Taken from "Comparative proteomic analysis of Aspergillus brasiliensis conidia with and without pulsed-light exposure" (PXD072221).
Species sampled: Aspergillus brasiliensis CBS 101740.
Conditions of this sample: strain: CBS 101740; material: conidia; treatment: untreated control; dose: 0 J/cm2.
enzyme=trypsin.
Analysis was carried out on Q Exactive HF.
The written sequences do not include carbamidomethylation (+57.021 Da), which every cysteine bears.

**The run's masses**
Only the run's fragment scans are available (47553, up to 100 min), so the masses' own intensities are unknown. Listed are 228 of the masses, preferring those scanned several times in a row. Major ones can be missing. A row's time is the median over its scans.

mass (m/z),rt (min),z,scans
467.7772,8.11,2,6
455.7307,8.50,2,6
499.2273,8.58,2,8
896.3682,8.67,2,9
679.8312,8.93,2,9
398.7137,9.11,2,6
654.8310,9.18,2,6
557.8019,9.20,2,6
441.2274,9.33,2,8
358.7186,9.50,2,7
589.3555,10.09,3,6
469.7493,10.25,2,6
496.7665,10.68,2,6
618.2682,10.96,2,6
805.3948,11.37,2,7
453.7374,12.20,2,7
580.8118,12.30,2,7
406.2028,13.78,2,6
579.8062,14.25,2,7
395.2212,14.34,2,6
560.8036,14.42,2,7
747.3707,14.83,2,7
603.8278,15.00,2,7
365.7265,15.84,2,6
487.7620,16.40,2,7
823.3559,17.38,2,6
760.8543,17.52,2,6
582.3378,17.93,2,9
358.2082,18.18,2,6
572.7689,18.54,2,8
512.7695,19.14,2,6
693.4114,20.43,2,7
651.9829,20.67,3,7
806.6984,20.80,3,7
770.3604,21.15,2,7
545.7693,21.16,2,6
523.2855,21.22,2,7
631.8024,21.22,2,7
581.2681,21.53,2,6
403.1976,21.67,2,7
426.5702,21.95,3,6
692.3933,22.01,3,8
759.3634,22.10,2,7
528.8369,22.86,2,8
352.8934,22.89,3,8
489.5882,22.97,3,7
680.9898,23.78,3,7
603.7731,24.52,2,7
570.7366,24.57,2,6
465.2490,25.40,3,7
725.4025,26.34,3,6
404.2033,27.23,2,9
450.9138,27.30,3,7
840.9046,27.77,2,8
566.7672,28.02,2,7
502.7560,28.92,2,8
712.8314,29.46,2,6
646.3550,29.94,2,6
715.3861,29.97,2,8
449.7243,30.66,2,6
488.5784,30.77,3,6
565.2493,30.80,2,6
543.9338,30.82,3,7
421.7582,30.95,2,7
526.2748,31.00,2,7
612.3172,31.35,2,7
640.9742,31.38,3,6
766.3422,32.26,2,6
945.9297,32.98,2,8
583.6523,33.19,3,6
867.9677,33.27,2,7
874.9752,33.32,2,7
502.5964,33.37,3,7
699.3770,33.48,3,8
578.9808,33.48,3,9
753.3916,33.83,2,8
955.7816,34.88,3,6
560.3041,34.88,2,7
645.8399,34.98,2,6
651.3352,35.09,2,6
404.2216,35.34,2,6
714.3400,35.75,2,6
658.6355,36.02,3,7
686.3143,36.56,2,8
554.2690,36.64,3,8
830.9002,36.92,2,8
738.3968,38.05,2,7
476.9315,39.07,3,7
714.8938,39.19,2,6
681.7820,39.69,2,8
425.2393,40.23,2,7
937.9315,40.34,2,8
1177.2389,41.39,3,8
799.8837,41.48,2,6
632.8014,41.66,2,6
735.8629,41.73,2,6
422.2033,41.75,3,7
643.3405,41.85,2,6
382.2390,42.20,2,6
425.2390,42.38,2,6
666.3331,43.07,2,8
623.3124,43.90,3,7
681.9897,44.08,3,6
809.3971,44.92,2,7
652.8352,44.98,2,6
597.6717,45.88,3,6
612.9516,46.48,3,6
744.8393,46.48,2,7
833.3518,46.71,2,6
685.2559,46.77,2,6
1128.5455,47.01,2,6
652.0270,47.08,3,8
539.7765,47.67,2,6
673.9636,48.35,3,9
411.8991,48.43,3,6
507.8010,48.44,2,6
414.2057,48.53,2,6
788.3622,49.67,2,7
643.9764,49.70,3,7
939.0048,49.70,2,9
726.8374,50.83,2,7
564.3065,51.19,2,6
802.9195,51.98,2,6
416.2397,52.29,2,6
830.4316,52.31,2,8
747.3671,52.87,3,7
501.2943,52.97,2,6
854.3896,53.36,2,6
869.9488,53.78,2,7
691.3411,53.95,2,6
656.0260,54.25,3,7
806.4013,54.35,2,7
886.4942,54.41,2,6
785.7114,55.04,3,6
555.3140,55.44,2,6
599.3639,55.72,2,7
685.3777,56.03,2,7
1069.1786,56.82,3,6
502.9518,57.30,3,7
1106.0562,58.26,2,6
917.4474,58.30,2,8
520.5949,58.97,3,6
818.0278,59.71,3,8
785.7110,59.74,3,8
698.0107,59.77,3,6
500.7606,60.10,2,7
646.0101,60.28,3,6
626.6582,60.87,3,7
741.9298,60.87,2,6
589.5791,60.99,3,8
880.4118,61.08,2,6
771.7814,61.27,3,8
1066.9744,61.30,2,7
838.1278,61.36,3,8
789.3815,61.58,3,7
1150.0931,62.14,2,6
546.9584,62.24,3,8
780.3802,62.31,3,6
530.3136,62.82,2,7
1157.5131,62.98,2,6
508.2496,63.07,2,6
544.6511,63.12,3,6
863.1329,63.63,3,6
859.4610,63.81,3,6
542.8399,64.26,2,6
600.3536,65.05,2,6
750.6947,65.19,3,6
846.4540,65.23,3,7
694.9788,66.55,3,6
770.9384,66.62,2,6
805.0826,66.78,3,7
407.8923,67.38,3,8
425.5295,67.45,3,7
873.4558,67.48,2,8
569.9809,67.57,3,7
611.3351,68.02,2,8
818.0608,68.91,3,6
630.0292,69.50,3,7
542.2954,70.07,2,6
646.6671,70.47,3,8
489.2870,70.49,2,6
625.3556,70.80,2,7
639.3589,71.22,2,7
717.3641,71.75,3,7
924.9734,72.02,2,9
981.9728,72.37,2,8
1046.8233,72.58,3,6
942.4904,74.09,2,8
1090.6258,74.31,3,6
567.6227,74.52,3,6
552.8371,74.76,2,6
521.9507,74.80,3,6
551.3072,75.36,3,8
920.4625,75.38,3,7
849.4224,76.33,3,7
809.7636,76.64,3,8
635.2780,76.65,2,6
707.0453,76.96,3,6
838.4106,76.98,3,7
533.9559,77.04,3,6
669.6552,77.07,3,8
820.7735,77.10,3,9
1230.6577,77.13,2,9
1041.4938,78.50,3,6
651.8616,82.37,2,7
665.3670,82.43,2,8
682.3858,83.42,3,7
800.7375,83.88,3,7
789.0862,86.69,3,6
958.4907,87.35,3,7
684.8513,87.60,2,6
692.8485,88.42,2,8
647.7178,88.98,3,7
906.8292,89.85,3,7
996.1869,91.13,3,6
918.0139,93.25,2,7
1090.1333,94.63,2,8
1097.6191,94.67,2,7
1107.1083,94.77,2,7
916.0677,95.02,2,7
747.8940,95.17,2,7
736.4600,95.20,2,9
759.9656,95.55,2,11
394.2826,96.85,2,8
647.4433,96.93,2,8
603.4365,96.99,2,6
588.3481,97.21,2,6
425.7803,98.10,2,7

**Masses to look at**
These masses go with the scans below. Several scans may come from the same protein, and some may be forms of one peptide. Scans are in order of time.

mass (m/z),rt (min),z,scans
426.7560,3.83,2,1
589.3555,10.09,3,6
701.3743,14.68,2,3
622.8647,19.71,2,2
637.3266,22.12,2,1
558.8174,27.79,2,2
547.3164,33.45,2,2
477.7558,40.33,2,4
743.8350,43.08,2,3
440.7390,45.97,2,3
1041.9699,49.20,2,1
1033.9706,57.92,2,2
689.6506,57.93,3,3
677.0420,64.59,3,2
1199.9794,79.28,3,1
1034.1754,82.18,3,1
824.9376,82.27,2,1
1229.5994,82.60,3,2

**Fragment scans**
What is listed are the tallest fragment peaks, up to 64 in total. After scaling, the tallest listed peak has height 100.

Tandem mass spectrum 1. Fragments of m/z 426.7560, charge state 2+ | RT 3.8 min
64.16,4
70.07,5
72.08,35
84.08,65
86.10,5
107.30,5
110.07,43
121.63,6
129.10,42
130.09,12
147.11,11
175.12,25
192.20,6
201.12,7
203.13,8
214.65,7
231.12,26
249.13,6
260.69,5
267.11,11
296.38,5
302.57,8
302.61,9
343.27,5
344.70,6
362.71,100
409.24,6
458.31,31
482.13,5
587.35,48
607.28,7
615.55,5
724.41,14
Match: KHEAVIR
Est. probability: 85%
Alternatives: -
Source protein: 2-isopropylmalate synthase (ASPBRDRAFT_52246, A0A1L9UYM0)
Assigned peaks: Imm-V at 72.08, Imm-K-NH3 at 84.08, Imm-L/I at 86.10, Imm-H at 110.07, y1 at 175.12, b2-NH3 at 249.13, internal-HE at 267.11, y6++ at 362.71, y4 at 458.31, y5 at 587.35, y6 at 724.41

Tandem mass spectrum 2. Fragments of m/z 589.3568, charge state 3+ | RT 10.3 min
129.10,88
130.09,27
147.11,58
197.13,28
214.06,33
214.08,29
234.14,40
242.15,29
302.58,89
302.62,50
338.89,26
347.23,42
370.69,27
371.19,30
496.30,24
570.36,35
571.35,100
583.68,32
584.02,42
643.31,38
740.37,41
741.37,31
Match: unknown

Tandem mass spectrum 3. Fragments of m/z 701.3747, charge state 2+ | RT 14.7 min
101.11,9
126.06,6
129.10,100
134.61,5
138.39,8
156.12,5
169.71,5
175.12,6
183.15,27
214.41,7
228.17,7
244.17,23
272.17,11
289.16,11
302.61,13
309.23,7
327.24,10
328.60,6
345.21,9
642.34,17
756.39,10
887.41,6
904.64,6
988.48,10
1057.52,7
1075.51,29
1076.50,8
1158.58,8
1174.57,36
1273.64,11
Match: KVVSTMNPAETPK
Est. probability: 99%
Alternatives: -
Source protein: Cholesterol oxidase (ASPBRDRAFT_204420, A0A1L9URA2)
Assigned peaks: a1 at 101.11, y1-H2O at 129.10, b2 at 228.17, y2 at 244.17, b3-H2O at 309.23, b3 at 327.24, y3 at 345.21, y6 at 642.34, y7 at 756.39, y8 at 887.41, y9 at 988.48, b10 at 1057.52, y10 at 1075.51, b11 at 1158.58, y11 at 1174.57, y12 at 1273.64

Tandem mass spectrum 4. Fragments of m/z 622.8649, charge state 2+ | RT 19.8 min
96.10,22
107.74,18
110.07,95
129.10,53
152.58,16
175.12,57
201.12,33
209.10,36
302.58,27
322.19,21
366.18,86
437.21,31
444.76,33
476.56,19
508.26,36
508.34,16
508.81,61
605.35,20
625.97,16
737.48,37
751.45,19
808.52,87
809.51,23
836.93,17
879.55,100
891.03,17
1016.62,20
Match: DIHAALAHIRK
Est. probability: 90%
Alternatives: -
Source protein: Cholesterol oxidase (ASPBRDRAFT_204420, A0A1L9URA2)
Assigned peaks: Imm-H at 110.07, y1-H2O at 129.10, a2 at 201.12, internal-HA at 209.10, internal-IHA at 322.19, b3 at 366.18, b4 at 437.21, b5 at 508.26, y9++ at 508.81, y6 at 737.48, y7 at 808.52, y8 at 879.55, y9 at 1016.62

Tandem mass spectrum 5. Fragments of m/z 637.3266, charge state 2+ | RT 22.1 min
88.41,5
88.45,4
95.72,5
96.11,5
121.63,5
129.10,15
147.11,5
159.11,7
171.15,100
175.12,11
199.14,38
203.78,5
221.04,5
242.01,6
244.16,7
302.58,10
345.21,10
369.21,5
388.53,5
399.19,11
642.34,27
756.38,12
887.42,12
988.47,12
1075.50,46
Relative to scan 3, the neutral mass is about 128.10 Da lighter. Shared peaks include that scan's y2, y3, y6, y7, y8, y9 and y10. Moved by the same mass: that scan's b3 to 199.14 (b2 here).
Match: VVSTMNPAETPK
Est. probability: 99%
Alternatives: -
Source protein: Cholesterol oxidase (ASPBRDRAFT_204420, A0A1L9URA2)
Assigned peaks: y1-H2O at 129.10, y1 at 147.11, a2 at 171.15, b2 at 199.14, y2 at 244.16, y3 at 345.21, b4-H2O at 369.21, internal-PAET at 399.19, y6 at 642.34, y7 at 756.38, y8 at 887.42, y9 at 988.47, y10 at 1075.50

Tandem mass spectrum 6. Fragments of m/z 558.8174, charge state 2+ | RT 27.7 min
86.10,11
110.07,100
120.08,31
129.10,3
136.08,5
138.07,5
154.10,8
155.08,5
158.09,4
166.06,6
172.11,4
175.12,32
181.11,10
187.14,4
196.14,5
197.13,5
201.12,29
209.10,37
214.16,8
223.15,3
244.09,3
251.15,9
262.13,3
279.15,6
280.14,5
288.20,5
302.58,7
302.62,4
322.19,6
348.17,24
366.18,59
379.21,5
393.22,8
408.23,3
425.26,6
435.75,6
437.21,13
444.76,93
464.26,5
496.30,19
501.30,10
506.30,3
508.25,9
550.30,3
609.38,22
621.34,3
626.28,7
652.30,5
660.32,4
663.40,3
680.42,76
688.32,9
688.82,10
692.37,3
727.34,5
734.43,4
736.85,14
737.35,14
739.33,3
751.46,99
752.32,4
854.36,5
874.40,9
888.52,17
Against scan 4, this peptide measures about 128.10 Da lighter. The peaks in common include that scan's b3, b4 and b5. Shifted by that mass, divided by the ion's charge: that scan's y6 to 609.38 (y5 here), y7 to 680.42 (y6 here), y8 to 751.46 (y7 here), y9 to 888.52 (y8 here), y9++ to 444.76 (y8++ here).
Match: DIHAALAHIR
Est. probability: 99%
Alternatives: -
Source protein: Cholesterol oxidase (ASPBRDRAFT_204420, A0A1L9URA2)
Assigned peaks: Imm-L/I at 86.10, Imm-H at 110.07, y1-NH3 at 158.09, y1 at 175.12, internal-HA-CO at 181.11, a2 at 201.12, internal-HA at 209.10, internal-IH-CO at 223.15, internal-IH at 251.15, internal-HAA at 280.14, y2 at 288.20, internal-IHA at 322.19, b3-H2O at 348.17, b3 at 366.18, internal-IHAA at 393.22, y3-NH3 at 408.23, y3 at 425.26, b4 at 437.21, y8++ at 444.76, y4 at 496.30, y9++ at 501.30, b5 at 508.25, p-NH3++ at 550.30, y5 at 609.38, b6 at 621.34, y6 at 680.42, b7 at 692.37, y7-NH3 at 734.43, y7 at 751.46, y8 at 888.52

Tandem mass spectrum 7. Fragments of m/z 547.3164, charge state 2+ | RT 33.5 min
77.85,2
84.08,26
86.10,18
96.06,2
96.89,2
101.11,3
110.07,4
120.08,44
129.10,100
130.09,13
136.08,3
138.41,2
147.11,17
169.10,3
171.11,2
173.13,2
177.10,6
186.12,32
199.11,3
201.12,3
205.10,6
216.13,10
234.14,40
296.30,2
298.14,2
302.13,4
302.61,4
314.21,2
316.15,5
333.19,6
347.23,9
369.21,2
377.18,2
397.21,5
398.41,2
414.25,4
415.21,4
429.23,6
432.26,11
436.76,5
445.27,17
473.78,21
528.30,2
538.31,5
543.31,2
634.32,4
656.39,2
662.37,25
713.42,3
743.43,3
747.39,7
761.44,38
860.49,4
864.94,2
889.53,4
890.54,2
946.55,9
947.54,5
Match: FGKVDSLLSK
Est. probability: 99%
Alternatives: -
Source protein: Cholesterol oxidase (ASPBRDRAFT_204420, A0A1L9URA2)
Assigned peaks: Imm-K-NH3 at 84.08, Imm-L/I at 86.10, Imm-K at 101.11, Imm-F at 120.08, y1-H2O at 129.10, y1-NH3 at 130.09, y1 at 147.11, internal-SL-CO at 173.13, a2 at 177.10, internal-GK at 186.12, internal-SL at 201.12, b2 at 205.10, y2-H2O at 216.13, y2 at 234.14, internal-DSL-H2O at 298.14, internal-VDS at 302.13, internal-SLL at 314.21, internal-DSL at 316.15, b3 at 333.19, y3 at 347.23, b4-H2O at 414.25, internal-DSLL at 429.23, b4 at 432.26, y8-NH3++ at 436.76, y8++ at 445.27, y9++ at 473.78, p-H2O++ at 538.31, b6 at 634.32, y6 at 662.37, y7-H2O at 743.43, b7 at 747.39, y7 at 761.44, b8 at 860.49, y8 at 889.53, y9 at 946.55

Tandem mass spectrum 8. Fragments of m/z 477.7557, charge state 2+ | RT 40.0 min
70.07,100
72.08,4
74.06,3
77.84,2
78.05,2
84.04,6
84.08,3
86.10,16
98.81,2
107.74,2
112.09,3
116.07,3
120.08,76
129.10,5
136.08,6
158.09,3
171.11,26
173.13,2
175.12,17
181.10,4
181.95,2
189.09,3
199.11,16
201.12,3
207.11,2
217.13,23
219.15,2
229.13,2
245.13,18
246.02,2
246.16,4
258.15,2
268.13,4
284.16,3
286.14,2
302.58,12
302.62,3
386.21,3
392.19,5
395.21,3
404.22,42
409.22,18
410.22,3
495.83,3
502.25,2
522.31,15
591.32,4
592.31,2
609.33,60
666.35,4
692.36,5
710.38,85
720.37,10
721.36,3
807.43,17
Match: FPTSLYAR
Est. probability: 99%
Alternatives: -
Source protein: Cholesterol oxidase (ASPBRDRAFT_204420, A0A1L9URA2)
Assigned peaks: Imm-P at 70.07, Imm-T at 74.06, Imm-L/I at 86.10, Imm-R-NH3 at 112.09, Imm-F at 120.08, Imm-Y at 136.08, y1-NH3 at 158.09, internal-PT-CO at 171.11, internal-SL-CO at 173.13, y1 at 175.12, internal-PT-H2O at 181.10, internal-TS at 189.09, internal-PT at 199.11, internal-SL at 201.12, a2 at 217.13, y2-NH3 at 229.13, b2 at 245.13, y2 at 246.16, internal-PTS-H2O at 268.13, internal-PTS at 286.14, y3-NH3 at 392.19, y7-H2O++ at 395.21, y7++ at 404.22, y3 at 409.22, y4 at 522.31, y5-H2O at 591.32, y5-NH3 at 592.31, y5 at 609.33, y6 at 710.38, y7 at 807.43

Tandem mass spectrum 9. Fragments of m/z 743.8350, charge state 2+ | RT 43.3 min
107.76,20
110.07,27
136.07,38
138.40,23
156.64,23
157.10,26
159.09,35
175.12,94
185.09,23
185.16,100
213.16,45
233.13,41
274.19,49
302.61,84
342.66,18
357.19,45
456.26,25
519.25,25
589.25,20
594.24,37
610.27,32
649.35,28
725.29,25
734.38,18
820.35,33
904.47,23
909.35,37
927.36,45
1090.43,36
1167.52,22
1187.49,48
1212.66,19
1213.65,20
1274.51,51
Match: LVSPYW[Oxidation]DCTSSR
Est. probability: 90%
Alternatives: -
Source protein: Cholesterol oxidase (ASPBRDRAFT_204420, A0A1L9URA2)
Assigned peaks: Imm-Y at 136.07, internal-SP-CO at 157.10, Imm-W at 159.09, y1 at 175.12, internal-SP at 185.09, a2 at 185.16, b2 at 213.16, y9++ at 594.24, y5 at 610.27, y6 at 725.29, y7-H2O at 909.35, y7 at 927.36, y8 at 1090.43, y9 at 1187.49, y10 at 1274.51

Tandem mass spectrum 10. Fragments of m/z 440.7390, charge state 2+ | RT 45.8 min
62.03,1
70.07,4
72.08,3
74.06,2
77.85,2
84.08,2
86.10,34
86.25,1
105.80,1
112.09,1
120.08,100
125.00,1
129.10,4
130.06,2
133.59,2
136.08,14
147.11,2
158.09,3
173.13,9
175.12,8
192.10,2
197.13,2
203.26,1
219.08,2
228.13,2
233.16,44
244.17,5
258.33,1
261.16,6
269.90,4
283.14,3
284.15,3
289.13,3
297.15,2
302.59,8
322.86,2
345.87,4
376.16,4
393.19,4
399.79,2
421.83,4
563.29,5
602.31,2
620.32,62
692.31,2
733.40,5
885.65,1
Match: FLGGISMR
Est. probability: 99%
Alternatives: -
Source protein: Cholesterol oxidase (ASPBRDRAFT_204420, A0A1L9URA2)
Assigned peaks: Imm-L/I at 86.10, Imm-R-NH3 at 112.09, Imm-F at 120.08, y1-NH3 at 158.09, y1 at 175.12, internal-SM at 219.08, internal-LGG at 228.13, a2 at 233.16, b2 at 261.16, y2-NH3 at 289.13, y3-NH3 at 376.16, y3 at 393.19, y5 at 563.29, y6-H2O at 602.31, y6 at 620.32, y7 at 733.40

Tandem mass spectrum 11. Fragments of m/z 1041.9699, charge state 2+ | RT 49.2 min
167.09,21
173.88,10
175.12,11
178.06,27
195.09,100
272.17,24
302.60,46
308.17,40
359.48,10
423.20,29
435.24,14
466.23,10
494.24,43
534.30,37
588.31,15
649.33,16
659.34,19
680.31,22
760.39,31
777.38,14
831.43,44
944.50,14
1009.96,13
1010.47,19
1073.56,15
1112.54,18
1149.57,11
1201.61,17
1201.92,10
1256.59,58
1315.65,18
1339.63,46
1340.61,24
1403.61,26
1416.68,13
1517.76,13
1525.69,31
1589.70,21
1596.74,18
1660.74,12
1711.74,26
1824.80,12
Match: GHLDAWM[Oxidation]GSTAYQDVYPR
Est. probability: 99%
Alternatives: -
Source protein: Cholesterol oxidase (ASPBRDRAFT_204420, A0A1L9URA2)
Assigned peaks: a2 at 167.09, y1 at 175.12, b2 at 195.09, y2 at 272.17, b3 at 308.17, b4 at 423.20, y3 at 435.24, b5 at 494.24, y4 at 534.30, y5 at 649.33, b6 at 680.31, y9 at 1112.54, y11 at 1256.59, y12-CH4SO at 1339.63, y12 at 1403.61, y13 at 1589.70, y14-CH4SO at 1596.74, y14 at 1660.74
Probably co-isolated: LAYGCTTNQEIATAGNELR [z=2] - y5 at 588.31, y6 at 659.34, y7 at 760.39, y8 at 831.43, y10 at 1073.56, y11 at 1201.61, y12 at 1315.65, y14 at 1517.76

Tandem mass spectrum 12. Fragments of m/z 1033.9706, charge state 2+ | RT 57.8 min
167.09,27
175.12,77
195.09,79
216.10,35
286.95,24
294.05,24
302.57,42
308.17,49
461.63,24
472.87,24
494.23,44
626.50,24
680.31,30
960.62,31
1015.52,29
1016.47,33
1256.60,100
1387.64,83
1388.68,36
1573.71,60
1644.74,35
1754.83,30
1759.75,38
Compared with scan 11, this peptide measures about 16.00 Da lighter. Shared peaks include that scan's b2, b3, b5, b6, y1 and y11. Shifted by that mass: that scan's y12 to 1387.64, y13 to 1573.71, y14 to 1644.74.
Match: GHLDAWMGSTAYQDVYPR
Est. probability: 90%
Alternatives: -
Source protein: Cholesterol oxidase (ASPBRDRAFT_204420, A0A1L9URA2)
Assigned peaks: a2 at 167.09, y1 at 175.12, b2 at 195.09, b3 at 308.17, b5 at 494.23, b6 at 680.31, y11 at 1256.60, y12 at 1387.64, y13 at 1573.71, y14 at 1644.74

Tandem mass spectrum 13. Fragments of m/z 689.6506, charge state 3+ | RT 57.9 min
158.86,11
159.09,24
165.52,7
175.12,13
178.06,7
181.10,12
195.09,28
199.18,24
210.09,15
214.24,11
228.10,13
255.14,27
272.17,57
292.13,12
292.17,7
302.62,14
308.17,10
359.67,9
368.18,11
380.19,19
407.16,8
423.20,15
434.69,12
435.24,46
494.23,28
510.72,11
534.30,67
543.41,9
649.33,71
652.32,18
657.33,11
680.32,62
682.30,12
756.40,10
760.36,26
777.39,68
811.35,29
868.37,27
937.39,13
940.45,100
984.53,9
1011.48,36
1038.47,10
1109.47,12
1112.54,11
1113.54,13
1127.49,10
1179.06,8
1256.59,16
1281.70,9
Same neutral mass as scan 12, in a different charge state and at about the same time. The peaks in common include scan 12's b2, b3, b5, b6, y1 and y11.
Match: GHLDAWMGSTAYQDVYPR
Est. probability: 99%
Alternatives: -
Source protein: Cholesterol oxidase (ASPBRDRAFT_204420, A0A1L9URA2)
Assigned peaks: Imm-W at 159.09, y1 at 175.12, b2 at 195.09, y2-NH3 at 255.14, y2 at 272.17, internal-YQ at 292.13, b3 at 308.17, y6-H2O++ at 380.19, internal-YQD at 407.16, b4 at 423.20, b8++ at 434.69, y3 at 435.24, b5 at 494.23, y4 at 534.30, y5 at 649.33, a6 at 652.32, b6 at 680.32, y6-NH3 at 760.36, y6 at 777.39, b7 at 811.35, b8 at 868.37, b9-H2O at 937.39, y7 at 940.45, y8 at 1011.48, b11-H2O at 1109.47, y9 at 1112.54, y9 M+1 at 1113.54, b11 at 1127.49, y11 at 1256.59

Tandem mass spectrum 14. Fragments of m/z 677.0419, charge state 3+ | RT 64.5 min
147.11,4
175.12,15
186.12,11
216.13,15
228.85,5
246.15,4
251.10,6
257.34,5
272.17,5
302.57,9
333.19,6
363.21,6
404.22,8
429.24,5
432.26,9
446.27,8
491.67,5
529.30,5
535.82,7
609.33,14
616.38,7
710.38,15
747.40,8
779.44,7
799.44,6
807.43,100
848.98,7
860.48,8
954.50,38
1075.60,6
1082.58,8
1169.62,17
Relative to scan 7, the neutral mass is about 935.49 Da heavier. Shared peaks include scan 7's b3, b4, b7 and b8. Shifted by that mass: that scan's y1 to 1082.58 (y9 here), y2 to 1169.62 (y10 here).
Match: FGKVDSLLSKFPTSLYAR
Est. probability: 99%
Alternatives: -
Source protein: Cholesterol oxidase (ASPBRDRAFT_204420, A0A1L9URA2)
Assigned peaks: y1 at 175.12, internal-GK at 186.12, internal-SK at 216.13, y2 at 246.15, b3 at 333.19, y7++ at 404.22, b4 at 432.26, b10-H2O++ at 529.30, y5 at 609.33, y6 at 710.38, b7 at 747.40, y14++ at 799.44, y7 at 807.43, y15++ at 848.98, b8 at 860.48, y8 at 954.50, b10 at 1075.60, y9 at 1082.58, y10 at 1169.62

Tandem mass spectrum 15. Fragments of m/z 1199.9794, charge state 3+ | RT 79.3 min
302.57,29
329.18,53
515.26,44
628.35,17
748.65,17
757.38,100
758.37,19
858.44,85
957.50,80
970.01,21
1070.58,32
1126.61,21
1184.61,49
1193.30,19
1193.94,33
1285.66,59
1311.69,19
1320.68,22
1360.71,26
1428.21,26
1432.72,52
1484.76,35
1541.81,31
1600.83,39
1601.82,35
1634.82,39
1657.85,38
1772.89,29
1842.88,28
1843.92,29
Match: SLQWLLESGRKENVLANGPAFTNLVTPENLER picked at isotope +2
Est. probability: 85%
Alternatives: -
Source protein: Cholesterol oxidase (ASPBRDRAFT_204420, A0A1L9URA2)
Assigned peaks: b3 at 329.18, b4 at 515.26, b5 at 628.35, y6 at 757.38, y7 at 858.44, b8 at 957.50, b17++ at 970.01, y9 at 1070.58, y10 at 1184.61, p-H2O+++ at 1193.30, y11 at 1285.66, b24-NH3++ at 1311.69, b25-H2O++ at 1360.71, y26++ at 1428.21, y12 at 1432.72, y27++ at 1484.76, b13 at 1541.81, y14 at 1600.83, y15 at 1657.85

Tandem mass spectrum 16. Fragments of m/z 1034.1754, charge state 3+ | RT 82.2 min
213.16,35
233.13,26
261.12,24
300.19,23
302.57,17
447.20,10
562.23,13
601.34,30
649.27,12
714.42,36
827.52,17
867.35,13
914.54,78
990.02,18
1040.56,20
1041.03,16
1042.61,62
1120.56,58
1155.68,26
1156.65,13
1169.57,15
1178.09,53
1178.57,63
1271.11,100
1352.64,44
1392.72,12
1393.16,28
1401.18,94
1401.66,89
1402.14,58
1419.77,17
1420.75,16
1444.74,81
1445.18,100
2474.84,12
Match: LVSPYWDCTSSRNDTYIQSLLNQALR
Est. probability: 99%
Alternatives: -
Source protein: Cholesterol oxidase (ASPBRDRAFT_204420, A0A1L9URA2)
Assigned peaks: b2 at 213.16, internal-PY-CO at 233.13, internal-PY at 261.12, b3 at 300.19, internal-PYW at 447.20, internal-PYWD at 562.23, y5 at 601.34, y6 at 714.42, y7 at 827.52, y8 at 914.54, y17++ at 990.02, y18++ at 1040.56, y9 at 1042.61, y19++ at 1120.56, y10 at 1155.68, y20-NH3++ at 1169.57, y20++ at 1178.09, y21++ at 1271.11, y22++ at 1352.64, y23++ at 1401.18, y12 at 1419.77

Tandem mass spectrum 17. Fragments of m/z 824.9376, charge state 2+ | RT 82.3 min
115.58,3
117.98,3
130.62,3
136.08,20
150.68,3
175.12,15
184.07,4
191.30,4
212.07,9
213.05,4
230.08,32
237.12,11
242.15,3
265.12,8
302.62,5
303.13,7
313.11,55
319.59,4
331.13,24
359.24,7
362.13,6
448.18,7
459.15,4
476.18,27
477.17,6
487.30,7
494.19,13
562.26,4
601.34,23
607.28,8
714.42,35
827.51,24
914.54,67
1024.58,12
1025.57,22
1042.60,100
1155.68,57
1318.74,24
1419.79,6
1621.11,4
Relative to scan 16, this peptide measures about 1451.64 Da lighter. The peaks in common include that scan's y5, y6, y7, y8, y9, y10 and y12.
Match: NDTYIQSLLNQALR
Est. probability: 99%
Alternatives: -
Source protein: Cholesterol oxidase (ASPBRDRAFT_204420, A0A1L9URA2)
Assigned peaks: Imm-Y at 136.08, y1 at 175.12, b2-H2O at 212.07, b2-NH3 at 213.05, b2 at 230.08, internal-TY-CO at 237.12, internal-IQ at 242.15, internal-TY at 265.12, a3 at 303.13, b3-H2O at 313.11, b3 at 331.13, y3 at 359.24, b4-H2O at 476.18, y4 at 487.30, b4 at 494.19, y5 at 601.34, b5 at 607.28, y6 at 714.42, y7 at 827.51, y8 at 914.54, y9-H2O at 1024.58, y9-NH3 at 1025.57, y9 at 1042.60, y10 at 1155.68, y11 at 1318.74, y12 at 1419.79

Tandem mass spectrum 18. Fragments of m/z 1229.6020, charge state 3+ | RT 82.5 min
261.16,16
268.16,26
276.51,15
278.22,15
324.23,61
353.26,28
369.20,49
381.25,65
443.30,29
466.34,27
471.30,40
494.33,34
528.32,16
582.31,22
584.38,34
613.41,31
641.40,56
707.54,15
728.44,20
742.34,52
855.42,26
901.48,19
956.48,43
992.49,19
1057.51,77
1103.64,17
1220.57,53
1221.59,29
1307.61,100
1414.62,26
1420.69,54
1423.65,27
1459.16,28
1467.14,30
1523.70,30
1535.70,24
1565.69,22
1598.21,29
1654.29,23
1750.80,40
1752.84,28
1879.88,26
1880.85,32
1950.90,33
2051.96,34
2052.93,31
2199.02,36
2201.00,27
Match: GIPILFLSGTENM[Oxidation]VFTAENTDISYTTLCNVHGR
Est. probability: 99%
Alternatives: -
Source protein: Cholesterol oxidase (ASPBRDRAFT_204420, A0A1L9URA2)
Assigned peaks: b3 at 268.16, internal-IPI at 324.23, a4 at 353.26, y3 at 369.20, b4 at 381.25, a5 at 466.34, internal-PILF at 471.30, b5 at 494.33, y5 at 582.31, internal-PILFL at 584.38, a6 at 613.41, b6 at 641.40, y6 at 742.34, y7 at 855.42, y8 at 956.48, y9 at 1057.51, y10 at 1220.57, y11 at 1307.61, y25-H2O++ at 1414.62, y12 at 1420.69, y25++ at 1423.65, y26++ at 1467.14, y27++ at 1523.70, y13 at 1535.70, y15 at 1750.80, y16 at 1879.88, y17 at 1950.90, y18 at 2051.96, y19 at 2199.02

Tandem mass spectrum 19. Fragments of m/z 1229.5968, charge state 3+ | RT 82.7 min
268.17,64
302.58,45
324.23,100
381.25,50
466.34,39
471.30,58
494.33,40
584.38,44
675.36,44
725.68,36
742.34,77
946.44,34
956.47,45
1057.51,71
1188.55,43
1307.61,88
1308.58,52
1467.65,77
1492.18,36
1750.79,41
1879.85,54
Same precursor as scan 18 and at about the same time. Recurring here: scan 18's b3, b4, b5, y6, y8, y9, y11 and y16.
Match: GIPILFLSGTENM[Oxidation]VFTAENTDISYTTLCNVHGR
Est. probability: 90%
Alternatives: -
Source protein: Cholesterol oxidase (ASPBRDRAFT_204420, A0A1L9URA2)
Assigned peaks: b3 at 268.17, internal-IPI at 324.23, b4 at 381.25, a5 at 466.34, internal-PILF at 471.30, b5 at 494.33, internal-PILFL at 584.38, y6 at 742.34, y8 at 956.47, y9 at 1057.51, y11 at 1307.61, y16 at 1879.85

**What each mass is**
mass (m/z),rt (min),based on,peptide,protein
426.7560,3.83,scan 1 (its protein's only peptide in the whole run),KHEAVIR,2-isopropylmalate synthase (A0A1L9UYM0) (rests on one peptide)
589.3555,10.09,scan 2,unlabelled,-
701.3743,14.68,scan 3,KVVSTMNPAETPK,Cholesterol oxidase (A0A1L9URA2)
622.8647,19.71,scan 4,DIHAALAHIRK,Cholesterol oxidase (A0A1L9URA2)
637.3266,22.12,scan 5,VVSTMNPAETPK,Cholesterol oxidase (A0A1L9URA2)
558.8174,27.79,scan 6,DIHAALAHIR,Cholesterol oxidase (A0A1L9URA2)
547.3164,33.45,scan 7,FGKVDSLLSK,Cholesterol oxidase (A0A1L9URA2)
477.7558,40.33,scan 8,FPTSLYAR,Cholesterol oxidase (A0A1L9URA2)
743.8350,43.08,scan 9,LVSPYW[Oxidation]DCTSSR,Cholesterol oxidase (A0A1L9URA2)
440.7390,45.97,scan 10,FLGGISMR,Cholesterol oxidase (A0A1L9URA2)
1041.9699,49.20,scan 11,GHLDAWM[Oxidation]GSTAYQDVYPR,Cholesterol oxidase (A0A1L9URA2)
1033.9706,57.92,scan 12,GHLDAWMGSTAYQDVYPR,Cholesterol oxidase (A0A1L9URA2)
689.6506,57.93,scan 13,GHLDAWMGSTAYQDVYPR,Cholesterol oxidase (A0A1L9URA2)
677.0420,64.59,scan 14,FGKVDSLLSKFPTSLYAR,Cholesterol oxidase (A0A1L9URA2)
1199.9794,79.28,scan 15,SLQWLLESGRKENVLANGPAFTNLVTPENLER picked at isotope +2,Cholesterol oxidase (A0A1L9URA2)
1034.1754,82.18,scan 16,LVSPYWDCTSSRNDTYIQSLLNQALR,Cholesterol oxidase (A0A1L9URA2)
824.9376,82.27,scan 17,NDTYIQSLLNQALR,Cholesterol oxidase (A0A1L9URA2)
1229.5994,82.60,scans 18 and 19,GIPILFLSGTENM[Oxidation]VFTAENTDISYTTLCNVHGR,Cholesterol oxidase (A0A1L9URA2)

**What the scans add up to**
- Scans 3, 4, 5, 6, 7, 8, 9, 10, 11, 12, 13, 14, 15, 16, 17, 18 and 19: 14 peptides of Cholesterol oxidase (ASPBRDRAFT_204420, A0A1L9URA2). These scans cover residues 1028-1050, 1091-1134, 1177-1216, 1219-1251 and 1263-1280 of its 1305 residues.